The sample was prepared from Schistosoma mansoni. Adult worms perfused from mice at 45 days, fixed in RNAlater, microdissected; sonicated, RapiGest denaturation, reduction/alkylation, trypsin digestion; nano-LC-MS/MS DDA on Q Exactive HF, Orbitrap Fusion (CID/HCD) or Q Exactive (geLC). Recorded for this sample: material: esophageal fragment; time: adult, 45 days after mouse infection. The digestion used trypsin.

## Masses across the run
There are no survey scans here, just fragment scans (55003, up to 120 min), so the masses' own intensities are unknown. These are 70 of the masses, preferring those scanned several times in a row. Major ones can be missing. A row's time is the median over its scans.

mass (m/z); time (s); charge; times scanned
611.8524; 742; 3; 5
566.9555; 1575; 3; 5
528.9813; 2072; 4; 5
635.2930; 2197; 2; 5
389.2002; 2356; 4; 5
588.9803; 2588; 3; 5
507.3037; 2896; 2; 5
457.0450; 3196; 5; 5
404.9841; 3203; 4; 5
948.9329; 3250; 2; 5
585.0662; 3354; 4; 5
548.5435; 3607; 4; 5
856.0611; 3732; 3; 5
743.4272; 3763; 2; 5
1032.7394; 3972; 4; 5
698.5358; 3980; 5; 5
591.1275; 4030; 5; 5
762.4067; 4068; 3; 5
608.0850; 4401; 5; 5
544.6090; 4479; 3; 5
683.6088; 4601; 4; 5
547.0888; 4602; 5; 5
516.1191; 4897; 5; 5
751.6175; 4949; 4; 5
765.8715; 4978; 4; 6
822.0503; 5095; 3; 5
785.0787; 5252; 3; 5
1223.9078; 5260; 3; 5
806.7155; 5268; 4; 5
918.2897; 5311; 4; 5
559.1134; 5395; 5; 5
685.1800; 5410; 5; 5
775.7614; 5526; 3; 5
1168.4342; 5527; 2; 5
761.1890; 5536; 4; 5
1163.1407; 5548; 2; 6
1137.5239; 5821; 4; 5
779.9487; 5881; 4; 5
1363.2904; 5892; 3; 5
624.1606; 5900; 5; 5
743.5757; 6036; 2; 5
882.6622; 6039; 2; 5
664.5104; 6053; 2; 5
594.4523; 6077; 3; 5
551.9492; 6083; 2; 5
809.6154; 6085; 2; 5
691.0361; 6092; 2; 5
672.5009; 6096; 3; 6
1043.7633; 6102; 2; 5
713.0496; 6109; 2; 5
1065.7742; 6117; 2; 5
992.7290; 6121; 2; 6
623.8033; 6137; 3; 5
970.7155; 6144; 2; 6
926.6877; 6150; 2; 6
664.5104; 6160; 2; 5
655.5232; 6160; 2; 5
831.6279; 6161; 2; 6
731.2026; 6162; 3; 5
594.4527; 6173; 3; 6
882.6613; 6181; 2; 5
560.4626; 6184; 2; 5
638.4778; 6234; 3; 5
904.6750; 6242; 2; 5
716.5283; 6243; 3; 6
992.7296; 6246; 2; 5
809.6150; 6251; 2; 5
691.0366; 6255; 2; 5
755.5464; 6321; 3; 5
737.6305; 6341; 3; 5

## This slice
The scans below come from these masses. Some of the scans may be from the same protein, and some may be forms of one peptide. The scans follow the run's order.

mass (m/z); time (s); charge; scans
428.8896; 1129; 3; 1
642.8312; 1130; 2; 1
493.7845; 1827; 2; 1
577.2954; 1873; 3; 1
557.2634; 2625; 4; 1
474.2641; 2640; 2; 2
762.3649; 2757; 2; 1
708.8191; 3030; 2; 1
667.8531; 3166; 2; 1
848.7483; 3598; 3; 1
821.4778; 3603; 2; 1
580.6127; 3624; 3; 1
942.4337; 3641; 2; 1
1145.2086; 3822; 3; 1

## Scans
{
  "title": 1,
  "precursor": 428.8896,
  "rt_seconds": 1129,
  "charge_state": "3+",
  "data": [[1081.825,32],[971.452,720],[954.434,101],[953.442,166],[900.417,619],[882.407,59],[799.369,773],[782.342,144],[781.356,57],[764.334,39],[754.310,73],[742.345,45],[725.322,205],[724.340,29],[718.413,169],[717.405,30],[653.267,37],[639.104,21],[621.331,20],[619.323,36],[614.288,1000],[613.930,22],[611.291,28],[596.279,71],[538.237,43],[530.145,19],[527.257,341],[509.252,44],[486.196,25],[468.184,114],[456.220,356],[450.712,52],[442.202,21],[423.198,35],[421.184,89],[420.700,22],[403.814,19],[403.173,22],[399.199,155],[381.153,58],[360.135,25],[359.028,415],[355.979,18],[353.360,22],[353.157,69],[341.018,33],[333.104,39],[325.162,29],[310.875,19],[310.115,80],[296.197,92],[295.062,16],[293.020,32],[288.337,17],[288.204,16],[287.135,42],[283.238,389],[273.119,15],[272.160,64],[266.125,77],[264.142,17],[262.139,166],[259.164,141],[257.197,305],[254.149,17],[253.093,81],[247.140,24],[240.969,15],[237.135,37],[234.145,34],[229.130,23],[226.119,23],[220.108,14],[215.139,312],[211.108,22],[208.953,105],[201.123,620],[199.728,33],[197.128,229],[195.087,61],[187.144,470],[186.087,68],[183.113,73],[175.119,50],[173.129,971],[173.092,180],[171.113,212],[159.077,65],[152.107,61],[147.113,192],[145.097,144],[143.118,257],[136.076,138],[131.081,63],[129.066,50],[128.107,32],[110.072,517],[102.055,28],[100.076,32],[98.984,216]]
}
Identified fragments:
y1: 147.113
y2: 262.139
y3: 399.199
y4: 456.220
y5: 527.257
y6: 614.288
y7: 742.345
y8: 799.369
y9: 900.417
y9(2+): 450.712
y10: 971.452
b2: 215.139
y5-H2O: 509.252
y6-H2O: 596.279
y7-H2O: 724.340
y7-NH3: 725.322
y8-H2O: 781.356
y8-NH3: 782.342
y9-H2O: 882.407
y9-NH3(2+): 442.202
y10-H2O: 953.442
y10-NH3: 954.434
b2-H2O: 197.128
b3-H2O: 296.197
a2: 187.144
AG internal: 129.066
TG-CO internal: 131.081
VA-CO internal: 143.118
AT-CO internal: 145.097
TG internal: 159.077
VA internal: 171.113
AT internal: 173.092
TV-CO internal: 173.129
TV-H2O internal: 183.113
GQ internal: 186.087
GH internal: 195.087
TV internal: 201.123
HD internal: 253.093
TVA-H2O internal: 254.149
AGH internal: 266.125
TVA internal: 272.160
GQS internal: 273.119
TGQ internal: 287.135
GHD internal: 310.115
SAGH internal: 353.157
AGHD internal: 381.153
imm H: 110.072
Putative IDs: {"ITVATGQSAGHDK": 0.99}
Source protein: Putative WD-repeat protein (A0A3Q0KRN3)

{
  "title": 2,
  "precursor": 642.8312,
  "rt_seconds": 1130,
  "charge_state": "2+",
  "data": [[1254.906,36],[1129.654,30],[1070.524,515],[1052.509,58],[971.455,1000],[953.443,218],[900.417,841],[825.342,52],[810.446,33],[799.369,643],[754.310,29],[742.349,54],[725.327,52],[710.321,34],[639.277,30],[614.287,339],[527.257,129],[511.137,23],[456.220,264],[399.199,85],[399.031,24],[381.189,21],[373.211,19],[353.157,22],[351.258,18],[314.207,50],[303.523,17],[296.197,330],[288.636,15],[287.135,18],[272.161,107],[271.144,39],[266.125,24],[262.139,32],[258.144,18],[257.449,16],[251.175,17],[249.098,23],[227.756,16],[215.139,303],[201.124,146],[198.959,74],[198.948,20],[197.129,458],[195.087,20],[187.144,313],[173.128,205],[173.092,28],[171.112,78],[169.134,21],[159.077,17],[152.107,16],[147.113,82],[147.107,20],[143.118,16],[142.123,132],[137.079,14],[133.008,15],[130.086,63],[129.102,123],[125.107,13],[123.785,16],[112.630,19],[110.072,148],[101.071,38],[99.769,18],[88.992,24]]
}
Same neutral mass as scan 1, in a different charge state and at about the same time. The peaks in common include scan 1's y3, y4, y5, y6, y7, y8, y9 and y10.
Identified fragments:
y1: 147.113
y2: 262.139
y3: 399.199
y4: 456.220
y5: 527.257
y6: 614.287
y7: 742.349
y8: 799.369
y9: 900.417
y10: 971.455
y11: 1070.524
b2: 215.139
b3: 314.207
y1-H2O: 129.102
y1-NH3: 130.086
y3-H2O: 381.189
y7-NH3: 725.327
y10-H2O: 953.443
y11-H2O: 1052.509
b2-H2O: 197.129
b3-H2O: 296.197
a2: 187.144
VA-CO internal: 143.118
TG internal: 159.077
VA internal: 171.112
AT internal: 173.092
TV-CO internal: 173.128
GH internal: 195.087
TV internal: 201.124
AGH internal: 266.125
TVA internal: 272.161
TGQ internal: 287.135
SAGH internal: 353.157
TVAT internal: 373.211
imm Q: 101.071
imm H: 110.072
Putative IDs: {"ITVATGQSAGHDK": 0.99}
Source protein: Putative WD-repeat protein (A0A3Q0KRN3)

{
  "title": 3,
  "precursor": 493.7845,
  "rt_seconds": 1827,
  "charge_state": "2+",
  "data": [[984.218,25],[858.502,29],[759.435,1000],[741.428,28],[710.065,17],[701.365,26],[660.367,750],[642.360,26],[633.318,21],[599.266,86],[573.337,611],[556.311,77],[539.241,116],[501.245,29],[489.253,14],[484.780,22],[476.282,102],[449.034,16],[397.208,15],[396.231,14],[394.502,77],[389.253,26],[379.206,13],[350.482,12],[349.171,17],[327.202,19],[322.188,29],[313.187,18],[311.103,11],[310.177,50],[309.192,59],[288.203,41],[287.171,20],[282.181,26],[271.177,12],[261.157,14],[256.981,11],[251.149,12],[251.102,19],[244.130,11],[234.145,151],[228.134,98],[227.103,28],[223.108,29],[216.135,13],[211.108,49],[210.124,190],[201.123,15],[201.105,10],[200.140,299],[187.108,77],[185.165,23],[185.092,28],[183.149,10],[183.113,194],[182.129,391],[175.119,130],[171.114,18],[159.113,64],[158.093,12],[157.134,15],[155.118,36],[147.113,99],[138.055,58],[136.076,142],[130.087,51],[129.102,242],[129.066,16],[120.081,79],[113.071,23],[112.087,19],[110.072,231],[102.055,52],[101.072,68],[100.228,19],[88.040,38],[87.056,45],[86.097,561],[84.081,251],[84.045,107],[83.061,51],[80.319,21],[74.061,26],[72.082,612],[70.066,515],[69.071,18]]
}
Identified fragments:
y1: 175.119
y2: 288.203
y3: 389.253
y4: 476.282
y5: 573.337
y5(2+): 287.171
y6: 660.367
y7: 759.435
y8: 858.502
b2: 228.134
b3: 327.202
y1-NH3: 158.093
y2-NH3: 271.177
y5-NH3: 556.311
y6-H2O: 642.360
y7-H2O: 741.428
b2-H2O: 210.124
b2-NH3: 211.108
b3-H2O: 309.192
b3-NH3: 310.177
b4-NH3: 397.208
a1: 101.072
a2: 200.140
precursor-H2O(2+): 484.780
VS-CO internal: 159.113
SP internal: 185.092
VS internal: 187.108
imm P: 70.066
imm V: 72.082
imm T: 74.061
imm Q-NH3: 84.045
imm L/I: 86.097
imm R-NH3: 112.087
Putative IDs: {"QVVSPSTLR": 0.99}
Source protein: Putative WD-repeat protein (A0A3Q0KRN3)

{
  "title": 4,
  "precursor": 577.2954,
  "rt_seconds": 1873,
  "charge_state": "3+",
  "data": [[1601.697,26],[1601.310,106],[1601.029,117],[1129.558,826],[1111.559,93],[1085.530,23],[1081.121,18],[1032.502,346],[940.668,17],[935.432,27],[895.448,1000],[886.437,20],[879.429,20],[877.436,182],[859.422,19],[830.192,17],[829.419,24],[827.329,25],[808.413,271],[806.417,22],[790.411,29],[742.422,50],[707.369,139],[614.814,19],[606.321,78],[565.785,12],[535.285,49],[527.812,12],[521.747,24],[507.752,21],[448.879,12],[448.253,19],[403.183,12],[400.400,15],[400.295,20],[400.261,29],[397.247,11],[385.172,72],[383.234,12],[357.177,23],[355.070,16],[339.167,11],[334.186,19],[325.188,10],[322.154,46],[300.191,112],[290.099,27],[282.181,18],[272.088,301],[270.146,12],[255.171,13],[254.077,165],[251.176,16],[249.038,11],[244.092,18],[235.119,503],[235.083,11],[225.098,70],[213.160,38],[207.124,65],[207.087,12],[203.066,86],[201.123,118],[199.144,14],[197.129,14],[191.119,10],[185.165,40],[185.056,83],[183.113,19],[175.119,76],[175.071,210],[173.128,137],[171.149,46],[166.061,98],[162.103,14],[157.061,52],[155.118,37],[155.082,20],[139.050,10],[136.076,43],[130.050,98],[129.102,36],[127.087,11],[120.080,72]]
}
Identified fragments:
y1: 175.119
y4: 448.253
y5: 535.285
y6: 606.321
y7: 707.369
y8: 808.413
y9: 895.448
y10: 1032.502
y11: 1129.558
y12(2+): 614.814
b2: 203.066
b3: 290.099
b4: 403.183
y8-H2O: 790.411
y9-H2O: 877.436
y10-H2O(2+): 507.752
y11-H2O: 1111.559
b2-H2O: 185.056
b3-H2O: 272.088
b4-H2O: 385.172
a2: 175.071
VV-CO internal: 171.149
SL-CO internal: 173.128
SL-H2O internal: 183.113
LV-CO internal: 185.165
VP internal: 197.129
VV internal: 199.144
SL internal: 201.123
HS-H2O internal: 207.087
PH-CO internal: 207.124
LV internal: 213.160
HS internal: 225.098
PH internal: 235.119
SLV-H2O internal: 282.181
SLV internal: 300.191
PHS internal: 322.154
VPH internal: 334.186
Putative IDs: {"DSSLVVPHSTTASTTAR": 0.99}
Source protein: Putative WD-repeat protein (A0A3Q0KRN3)

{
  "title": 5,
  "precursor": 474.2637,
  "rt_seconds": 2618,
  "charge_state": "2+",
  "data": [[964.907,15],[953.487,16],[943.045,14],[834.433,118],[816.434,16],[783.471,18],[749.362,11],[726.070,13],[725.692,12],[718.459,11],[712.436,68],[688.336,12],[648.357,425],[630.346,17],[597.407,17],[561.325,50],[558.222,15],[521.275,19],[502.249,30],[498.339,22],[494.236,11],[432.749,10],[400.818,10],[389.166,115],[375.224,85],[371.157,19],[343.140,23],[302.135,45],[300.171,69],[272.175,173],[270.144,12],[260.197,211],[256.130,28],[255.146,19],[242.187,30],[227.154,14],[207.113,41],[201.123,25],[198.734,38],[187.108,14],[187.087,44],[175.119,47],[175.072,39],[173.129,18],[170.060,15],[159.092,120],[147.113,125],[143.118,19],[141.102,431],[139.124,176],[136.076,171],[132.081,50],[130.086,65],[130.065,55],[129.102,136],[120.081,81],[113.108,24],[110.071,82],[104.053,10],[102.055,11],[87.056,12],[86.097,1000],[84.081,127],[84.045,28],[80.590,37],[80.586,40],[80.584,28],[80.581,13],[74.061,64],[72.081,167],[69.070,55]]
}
Identified fragments:
y1: 147.113
y2: 260.197
y3: 375.224
y5: 561.325
y6: 648.357
y7: 834.433
b2: 300.171
b6: 688.336
y1-H2O: 129.102
y1-NH3: 130.086
y2-H2O: 242.187
y6-H2O: 630.346
a2: 272.175
SS internal: 175.072
SV internal: 187.108
SVD internal: 302.135
SSVD internal: 389.166
imm V: 72.081
imm K-NH3: 84.081
imm L/I: 86.097
imm W: 159.092
Putative IDs: {"IWSSVDLK": 0.99}
Source protein: Putative WD-repeat protein (A0A3Q0KRN3)
Probably co-isolated: YADVILPR (2+, m/z 473.77): y1 175.119, y4 498.339, y5 597.407, y6 712.436, y7 783.471

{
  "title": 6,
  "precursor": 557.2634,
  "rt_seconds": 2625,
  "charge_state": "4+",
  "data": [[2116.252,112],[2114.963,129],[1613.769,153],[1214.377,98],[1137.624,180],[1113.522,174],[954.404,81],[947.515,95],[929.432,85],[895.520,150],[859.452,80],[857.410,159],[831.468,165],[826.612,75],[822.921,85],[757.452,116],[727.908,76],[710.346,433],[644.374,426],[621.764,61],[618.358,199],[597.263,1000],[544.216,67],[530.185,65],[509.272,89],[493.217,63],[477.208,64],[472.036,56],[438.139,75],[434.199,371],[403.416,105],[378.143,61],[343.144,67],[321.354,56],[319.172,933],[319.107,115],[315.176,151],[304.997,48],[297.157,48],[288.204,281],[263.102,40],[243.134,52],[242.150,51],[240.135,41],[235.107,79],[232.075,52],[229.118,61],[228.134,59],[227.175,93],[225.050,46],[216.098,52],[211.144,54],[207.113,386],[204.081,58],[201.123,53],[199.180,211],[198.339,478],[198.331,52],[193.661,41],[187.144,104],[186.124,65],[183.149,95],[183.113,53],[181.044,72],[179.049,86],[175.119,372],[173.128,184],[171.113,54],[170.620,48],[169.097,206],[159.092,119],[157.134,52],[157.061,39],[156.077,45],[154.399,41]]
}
Identified fragments:
y1: 175.119
y3: 319.172
y4: 434.199
y5: 597.263
y6: 710.346
y7: 857.410
b2: 235.107
b5: 544.216
b9: 954.404
a2: 207.113
Putative IDs: {"AYN(deam)GHSSHVTNVTFLYDGSR": 0.85}
Source protein: Putative WD-repeat protein (A0A3Q0KRN3)

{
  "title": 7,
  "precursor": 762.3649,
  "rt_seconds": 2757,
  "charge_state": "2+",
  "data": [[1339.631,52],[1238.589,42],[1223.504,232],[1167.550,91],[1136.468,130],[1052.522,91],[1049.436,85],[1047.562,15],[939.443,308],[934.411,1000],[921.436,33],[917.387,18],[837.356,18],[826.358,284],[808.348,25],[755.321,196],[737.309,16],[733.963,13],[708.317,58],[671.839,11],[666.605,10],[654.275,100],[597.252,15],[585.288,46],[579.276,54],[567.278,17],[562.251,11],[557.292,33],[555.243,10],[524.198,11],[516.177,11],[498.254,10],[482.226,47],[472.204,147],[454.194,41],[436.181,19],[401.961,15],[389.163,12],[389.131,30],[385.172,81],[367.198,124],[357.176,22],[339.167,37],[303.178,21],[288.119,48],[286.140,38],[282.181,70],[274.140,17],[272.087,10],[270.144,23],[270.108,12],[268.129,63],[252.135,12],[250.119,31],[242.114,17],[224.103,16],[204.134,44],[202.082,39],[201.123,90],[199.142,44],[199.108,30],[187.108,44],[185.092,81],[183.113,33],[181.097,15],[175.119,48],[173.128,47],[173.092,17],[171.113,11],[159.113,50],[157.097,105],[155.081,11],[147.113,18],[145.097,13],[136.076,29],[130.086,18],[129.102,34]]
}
Identified fragments:
y1: 147.113
y2: 204.134
y3: 367.198
y4: 482.226
y5: 597.252
y6: 654.275
y7: 755.321
y8: 826.358
y9: 939.443
y10: 1052.522
y11: 1167.550
y12: 1238.589
y13: 1339.631
b2: 185.092
b3: 286.140
b4: 357.176
b5: 472.204
b6: 585.288
y1-H2O: 129.102
y1-NH3: 130.086
y2-NH3: 187.108
y7-H2O: 737.309
y8-H2O: 808.348
y9-H2O: 921.436
b3-H2O: 268.129
b4-H2O: 339.167
b5-H2O: 454.194
b6-H2O: 567.278
a2: 157.097
a6: 557.292
TA-CO internal: 145.097
TA-H2O internal: 155.081
PT-CO internal: 171.113
TA internal: 173.092
PT-H2O internal: 181.097
PT internal: 199.108
PTA-H2O internal: 252.135
TAD-H2O internal: 270.108
PTA internal: 270.144
TAD internal: 288.119
PTAD internal: 385.172
TGDD internal: 389.131
PTADI internal: 498.254
imm Y: 136.076
Putative IDs: {"SPTADILATGDDYGK": 0.99}
Source protein: Putative WD-repeat protein (A0A3Q0KRN3)
Probably co-isolated: LSVSSDPEEC(cam)MLR (2+, m/z 761.85): y1 175.119, b2 201.123, y4 579.276, y5 708.317, y6 837.356, y7 934.411, y8 1049.436, y9 1136.468, y10 1223.504

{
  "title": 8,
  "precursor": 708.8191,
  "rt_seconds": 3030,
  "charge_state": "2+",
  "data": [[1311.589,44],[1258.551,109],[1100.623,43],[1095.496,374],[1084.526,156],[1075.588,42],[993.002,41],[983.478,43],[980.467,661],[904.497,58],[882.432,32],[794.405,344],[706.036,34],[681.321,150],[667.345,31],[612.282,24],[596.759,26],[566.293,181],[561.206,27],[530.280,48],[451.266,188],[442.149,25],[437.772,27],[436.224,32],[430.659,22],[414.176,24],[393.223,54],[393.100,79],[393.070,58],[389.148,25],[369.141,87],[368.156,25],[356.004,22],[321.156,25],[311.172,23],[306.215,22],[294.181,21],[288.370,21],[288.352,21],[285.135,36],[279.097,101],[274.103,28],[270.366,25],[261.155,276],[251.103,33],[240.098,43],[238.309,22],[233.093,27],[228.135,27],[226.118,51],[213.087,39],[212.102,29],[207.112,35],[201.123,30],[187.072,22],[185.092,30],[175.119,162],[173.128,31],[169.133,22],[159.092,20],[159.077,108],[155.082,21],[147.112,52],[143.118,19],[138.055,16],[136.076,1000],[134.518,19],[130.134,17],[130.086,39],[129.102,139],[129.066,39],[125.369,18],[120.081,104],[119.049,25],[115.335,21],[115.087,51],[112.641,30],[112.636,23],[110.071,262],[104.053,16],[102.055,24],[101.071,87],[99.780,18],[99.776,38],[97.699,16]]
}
Identified fragments:
y1: 175.119
y3: 451.266
y4: 566.293
y5: 681.321
y6: 794.405
y8: 980.467
y9: 1095.496
y10: 1258.551
b2: 159.077
y2-NH3: 321.156
y11-H2O: 1311.589
GE internal: 187.072
YD-CO internal: 251.103
YD internal: 279.097
imm E: 102.055
imm Y: 136.076
Putative IDs: {"SAYDGELDDIYR": 0.99}
Source protein: Putative WD-repeat protein (A0A3Q0KRN3)

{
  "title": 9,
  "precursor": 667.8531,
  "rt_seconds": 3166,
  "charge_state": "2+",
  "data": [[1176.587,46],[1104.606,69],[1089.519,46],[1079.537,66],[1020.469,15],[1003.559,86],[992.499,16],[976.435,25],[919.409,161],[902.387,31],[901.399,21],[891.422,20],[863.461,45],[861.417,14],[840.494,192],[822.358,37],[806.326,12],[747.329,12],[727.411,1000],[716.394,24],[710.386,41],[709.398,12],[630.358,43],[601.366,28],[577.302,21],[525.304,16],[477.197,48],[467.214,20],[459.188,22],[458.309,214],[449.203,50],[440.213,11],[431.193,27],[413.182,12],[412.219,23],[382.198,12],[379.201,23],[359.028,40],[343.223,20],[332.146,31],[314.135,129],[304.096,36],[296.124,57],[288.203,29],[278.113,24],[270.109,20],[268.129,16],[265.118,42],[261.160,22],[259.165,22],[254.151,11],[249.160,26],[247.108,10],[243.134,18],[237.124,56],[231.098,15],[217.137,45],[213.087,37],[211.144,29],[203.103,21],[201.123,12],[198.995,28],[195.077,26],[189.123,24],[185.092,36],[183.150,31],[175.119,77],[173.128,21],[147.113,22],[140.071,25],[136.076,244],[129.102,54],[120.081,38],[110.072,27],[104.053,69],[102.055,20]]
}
Identified fragments:
y1: 175.119
y2: 288.203
y4: 458.309
y6: 630.358
y7: 727.411
y8: 840.494
y9: 1003.559
y10: 1104.606
b2: 231.098
b3: 332.146
y7-H2O: 709.398
y7-NH3: 710.386
b2-H2O: 213.087
b3-H2O: 314.135
b4-H2O: 477.197
a1: 102.055
a2: 203.103
LP-CO internal: 183.150
LP internal: 211.144
TY-CO internal: 237.124
TY-H2O internal: 247.108
TY internal: 265.118
PGD internal: 270.109
PGDGI internal: 440.213
imm Y: 136.076
Putative IDs: {"ETTYLPGDGILR": 0.99}
Source protein: Putative WD-repeat protein (A0A3Q0KRN3)

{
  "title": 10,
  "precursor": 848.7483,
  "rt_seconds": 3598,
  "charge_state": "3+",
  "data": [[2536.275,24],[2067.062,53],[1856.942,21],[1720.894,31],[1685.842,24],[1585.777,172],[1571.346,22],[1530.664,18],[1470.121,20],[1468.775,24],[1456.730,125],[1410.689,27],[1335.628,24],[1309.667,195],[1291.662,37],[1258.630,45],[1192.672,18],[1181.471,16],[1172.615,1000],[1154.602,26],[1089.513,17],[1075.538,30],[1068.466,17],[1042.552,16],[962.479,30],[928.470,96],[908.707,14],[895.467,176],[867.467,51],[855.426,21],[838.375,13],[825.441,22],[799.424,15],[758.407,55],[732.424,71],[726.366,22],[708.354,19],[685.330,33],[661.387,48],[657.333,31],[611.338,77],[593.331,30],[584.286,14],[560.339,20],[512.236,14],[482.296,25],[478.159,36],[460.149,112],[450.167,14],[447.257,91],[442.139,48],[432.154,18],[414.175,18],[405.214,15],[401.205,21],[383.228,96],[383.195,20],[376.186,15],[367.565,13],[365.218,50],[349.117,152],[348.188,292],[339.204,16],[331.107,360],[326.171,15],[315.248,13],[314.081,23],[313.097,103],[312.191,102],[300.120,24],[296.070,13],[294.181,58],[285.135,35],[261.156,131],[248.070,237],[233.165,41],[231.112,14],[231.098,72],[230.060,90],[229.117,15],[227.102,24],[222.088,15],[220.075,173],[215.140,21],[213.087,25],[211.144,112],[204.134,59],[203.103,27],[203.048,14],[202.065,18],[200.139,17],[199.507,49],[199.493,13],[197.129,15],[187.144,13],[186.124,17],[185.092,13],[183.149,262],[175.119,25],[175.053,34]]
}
Identified fragments:
y2: 204.134
y3: 261.156
y4: 348.188
y5: 447.257
y6: 560.339
y7: 661.387
y8: 732.424
y10: 962.479
y12: 1172.615
y13: 1309.667
y14: 1456.730
y15: 1585.777
y18: 1856.942
y20: 2067.062
b2: 248.070
b3: 349.117
b4: 478.159
y2-H2O: 186.124
y12-H2O: 1154.602
y13-H2O: 1291.662
b2-H2O: 230.060
b3-H2O: 331.107
b4-H2O: 460.149
a2: 220.075
a4: 450.167
PI-CO internal: 183.149
IT-CO internal: 187.144
IT-H2O internal: 197.129
TE-CO internal: 203.103
PI internal: 211.144
TE-H2O internal: 213.087
IT internal: 215.140
EP internal: 227.102
VE internal: 229.117
TE internal: 231.098
FH internal: 285.135
PIT-H2O internal: 294.181
PIT internal: 312.191
PLD internal: 326.171
VEF internal: 376.186
PITA internal: 383.228
TAVE internal: 401.205
EFH internal: 414.175
PITAV internal: 482.296
PLDDA internal: 512.236
PITAVE internal: 611.338
Putative IDs: {"C(cam)STEPITAVEFHPLDDATLVSGGK": 0.99}
Source protein: Putative WD-repeat protein (A0A3Q0KRN3)

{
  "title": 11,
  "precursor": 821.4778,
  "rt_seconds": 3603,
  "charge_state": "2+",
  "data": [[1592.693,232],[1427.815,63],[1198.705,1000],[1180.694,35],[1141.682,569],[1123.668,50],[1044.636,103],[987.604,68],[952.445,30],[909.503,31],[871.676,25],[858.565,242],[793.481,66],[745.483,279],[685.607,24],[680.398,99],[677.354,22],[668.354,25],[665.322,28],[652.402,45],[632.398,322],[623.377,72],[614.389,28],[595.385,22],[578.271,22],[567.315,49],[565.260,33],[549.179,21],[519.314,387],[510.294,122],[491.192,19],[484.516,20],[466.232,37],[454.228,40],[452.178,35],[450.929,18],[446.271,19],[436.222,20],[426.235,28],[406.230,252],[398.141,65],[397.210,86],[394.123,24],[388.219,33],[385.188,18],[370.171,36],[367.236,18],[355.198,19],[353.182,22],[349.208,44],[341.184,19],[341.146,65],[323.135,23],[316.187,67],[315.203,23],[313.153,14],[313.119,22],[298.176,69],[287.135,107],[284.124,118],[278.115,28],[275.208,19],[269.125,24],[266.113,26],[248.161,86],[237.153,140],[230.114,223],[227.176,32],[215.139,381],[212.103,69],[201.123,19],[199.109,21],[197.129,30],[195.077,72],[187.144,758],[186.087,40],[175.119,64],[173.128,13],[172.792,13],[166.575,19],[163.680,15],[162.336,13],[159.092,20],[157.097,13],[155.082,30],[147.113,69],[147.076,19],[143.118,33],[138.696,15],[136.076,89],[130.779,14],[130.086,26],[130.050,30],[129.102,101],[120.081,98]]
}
Identified fragments:
y1: 147.113
y2: 248.161
y3: 349.208
y4: 406.230
y5: 519.314
y6: 632.398
y7: 745.483
y8: 858.565
y9: 987.604
y10: 1044.636
y11: 1141.682
y12: 1198.705
y14: 1427.815
b2: 215.139
b3: 316.187
y1-H2O: 129.102
y1-NH3: 130.086
y4-H2O: 388.219
y6-H2O: 614.389
y11-H2O: 1123.668
y12-H2O: 1180.694
b2-H2O: 197.129
b3-H2O: 298.176
b4-H2O: 426.235
a2: 187.144
GP internal: 155.082
QG internal: 186.087
GPG internal: 212.103
LL internal: 227.176
TQ internal: 230.114
PGE-H2O internal: 266.113
TQG-H2O internal: 269.125
PGE internal: 284.124
TQG internal: 287.135
GPGE internal: 341.146
PGEL internal: 397.210
PGELL internal: 510.294
PGELLI internal: 623.377
Putative IDs: {"TITQGPGELLIIGTTK": 0.99}
Source protein: Putative WD-repeat protein (A0A3Q0KRN3)

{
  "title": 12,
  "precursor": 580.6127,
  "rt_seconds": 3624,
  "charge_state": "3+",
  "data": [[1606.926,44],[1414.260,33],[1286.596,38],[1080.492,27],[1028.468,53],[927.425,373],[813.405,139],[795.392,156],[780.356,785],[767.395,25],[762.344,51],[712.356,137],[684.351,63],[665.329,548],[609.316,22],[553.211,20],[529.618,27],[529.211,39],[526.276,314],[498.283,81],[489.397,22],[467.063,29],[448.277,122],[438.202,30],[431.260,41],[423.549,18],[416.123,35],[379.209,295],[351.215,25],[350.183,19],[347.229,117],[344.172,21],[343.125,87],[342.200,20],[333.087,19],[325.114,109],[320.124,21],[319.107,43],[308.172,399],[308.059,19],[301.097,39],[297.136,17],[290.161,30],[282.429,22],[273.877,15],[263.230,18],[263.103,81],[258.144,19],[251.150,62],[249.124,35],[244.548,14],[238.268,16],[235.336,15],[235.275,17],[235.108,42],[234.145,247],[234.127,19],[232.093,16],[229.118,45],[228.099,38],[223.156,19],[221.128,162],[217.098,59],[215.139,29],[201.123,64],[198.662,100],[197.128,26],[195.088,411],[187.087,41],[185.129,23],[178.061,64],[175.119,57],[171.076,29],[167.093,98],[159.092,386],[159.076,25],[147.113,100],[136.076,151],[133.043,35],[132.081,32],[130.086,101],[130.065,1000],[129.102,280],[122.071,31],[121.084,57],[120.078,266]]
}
Identified fragments:
y1: 147.113
y2: 234.145
y3: 347.229
y4: 448.277
y6: 665.329
y7: 780.356
y8: 927.425
y9: 1028.468
b2: 195.088
b3: 308.172
b4: 379.209
b5: 526.276
b6: 712.356
b7: 813.405
y1-H2O: 129.102
y1-NH3: 130.086
y7-H2O: 762.344
b3-H2O: 290.161
b7-H2O: 795.392
a2: 167.093
a4: 351.215
a5: 498.283
LA internal: 185.129
TL-H2O internal: 197.128
LS internal: 201.123
TL internal: 215.139
TF-CO internal: 221.128
HL-CO internal: 223.156
FD-CO internal: 235.108
TF internal: 249.124
HL internal: 251.150
FD internal: 263.103
GC(cam)T-H2O internal: 301.097
GC(cam)T internal: 319.107
FDG internal: 320.124
DGC(cam) internal: 333.087
imm C(cam): 133.043
imm W: 159.092
Putative IDs: {"GHLAFWTFDGC(cam)TLSK": 0.99}
Source protein: Putative WD-repeat protein (A0A3Q0KRN3)

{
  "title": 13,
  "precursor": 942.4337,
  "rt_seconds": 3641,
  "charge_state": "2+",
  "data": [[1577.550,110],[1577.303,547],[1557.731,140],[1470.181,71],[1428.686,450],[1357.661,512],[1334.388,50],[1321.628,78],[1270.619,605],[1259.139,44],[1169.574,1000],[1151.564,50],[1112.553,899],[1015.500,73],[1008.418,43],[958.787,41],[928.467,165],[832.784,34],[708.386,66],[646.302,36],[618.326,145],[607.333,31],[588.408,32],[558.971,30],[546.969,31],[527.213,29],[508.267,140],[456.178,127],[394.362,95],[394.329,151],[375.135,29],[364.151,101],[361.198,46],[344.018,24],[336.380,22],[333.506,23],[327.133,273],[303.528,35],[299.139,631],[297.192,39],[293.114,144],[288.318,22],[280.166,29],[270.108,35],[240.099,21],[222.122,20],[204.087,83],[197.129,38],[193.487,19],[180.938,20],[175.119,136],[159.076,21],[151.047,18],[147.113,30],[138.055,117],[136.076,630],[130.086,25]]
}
Identified fragments:
y1: 175.119
y2: 361.198
y3: 508.267
y4: 607.333
y5: 708.386
y7: 928.467
y8: 1015.500
y9: 1112.553
y10: 1169.574
y11: 1270.619
y12: 1357.661
y13: 1428.686
y14: 1557.731
b2: 327.133
b3: 456.178
b4: 527.213
y10-H2O: 1151.564
a2: 299.139
AS internal: 159.076
YE internal: 293.114
YEA internal: 364.151
imm Y: 136.076
Putative IDs: {"YYEASTGPSGYTVFWR": 0.99}
Source protein: Putative WD-repeat protein (A0A3Q0KRN3)

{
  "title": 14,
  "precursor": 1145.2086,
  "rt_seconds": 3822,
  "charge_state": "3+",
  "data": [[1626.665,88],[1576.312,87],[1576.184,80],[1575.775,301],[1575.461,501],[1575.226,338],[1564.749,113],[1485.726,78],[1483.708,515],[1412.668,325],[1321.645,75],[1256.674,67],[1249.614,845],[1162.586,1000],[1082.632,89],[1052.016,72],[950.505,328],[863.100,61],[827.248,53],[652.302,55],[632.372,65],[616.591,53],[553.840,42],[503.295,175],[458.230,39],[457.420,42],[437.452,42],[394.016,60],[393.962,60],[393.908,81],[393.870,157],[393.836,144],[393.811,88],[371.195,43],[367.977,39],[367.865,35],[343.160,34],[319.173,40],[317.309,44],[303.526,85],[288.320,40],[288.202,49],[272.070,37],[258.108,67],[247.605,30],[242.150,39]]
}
Identified fragments:
y3: 319.173
y5: 503.295
y9: 950.505
y11: 1162.586
y12: 1249.614
y13: 1412.668
y14: 1483.708
b2: 258.108
b3: 371.195
b13: 1321.645
y15-H2O: 1564.749
QI internal: 242.150
DGLG internal: 343.160
Putative IDs: {"QEIIAAHSDGLGEQIEC(cam)VAYSPDGNYLALGSR": 0.90}
Source protein: Putative WD-repeat protein (A0A3Q0KRN3)

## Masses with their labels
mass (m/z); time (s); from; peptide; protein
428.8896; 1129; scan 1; ITVATGQSAGHDK; Putative WD-repeat protein (A0A3Q0KRN3)
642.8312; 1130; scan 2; ITVATGQSAGHDK; Putative WD-repeat protein (A0A3Q0KRN3)
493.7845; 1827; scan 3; QVVSPSTLR; Putative WD-repeat protein (A0A3Q0KRN3)
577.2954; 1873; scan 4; DSSLVVPHSTTASTTAR; Putative WD-repeat protein (A0A3Q0KRN3)
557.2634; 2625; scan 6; AYN(deam)GHSSHVTNVTFLYDGSR; Putative WD-repeat protein (A0A3Q0KRN3)
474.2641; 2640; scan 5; IWSSVDLK; Putative WD-repeat protein (A0A3Q0KRN3)
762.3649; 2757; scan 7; SPTADILATGDDYGK; Putative WD-repeat protein (A0A3Q0KRN3)
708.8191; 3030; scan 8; SAYDGELDDIYR; Putative WD-repeat protein (A0A3Q0KRN3)
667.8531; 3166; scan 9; ETTYLPGDGILR; Putative WD-repeat protein (A0A3Q0KRN3)
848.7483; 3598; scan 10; C(cam)STEPITAVEFHPLDDATLVSGGK; Putative WD-repeat protein (A0A3Q0KRN3)
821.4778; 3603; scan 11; TITQGPGELLIIGTTK; Putative WD-repeat protein (A0A3Q0KRN3)
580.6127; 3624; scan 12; GHLAFWTFDGC(cam)TLSK; Putative WD-repeat protein (A0A3Q0KRN3)
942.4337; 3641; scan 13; YYEASTGPSGYTVFWR; Putative WD-repeat protein (A0A3Q0KRN3)
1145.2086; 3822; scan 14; QEIIAAHSDGLGEQIEC(cam)VAYSPDGNYLALGSR; Putative WD-repeat protein (A0A3Q0KRN3)

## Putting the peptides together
- Scans 1, 2, 3, 4, 5, 6, 7, 8, 9, 10, 11, 12, 13 and 14: 13 peptides of Putative WD-repeat protein (A0A3Q0KRN3). These scans cover residues 101-117, 213-240, 363-374, 470-482, 491-498, 553-591, 697-712, 849-880, 940-948, 982-996 and 1013-1032 of its 1050 residues.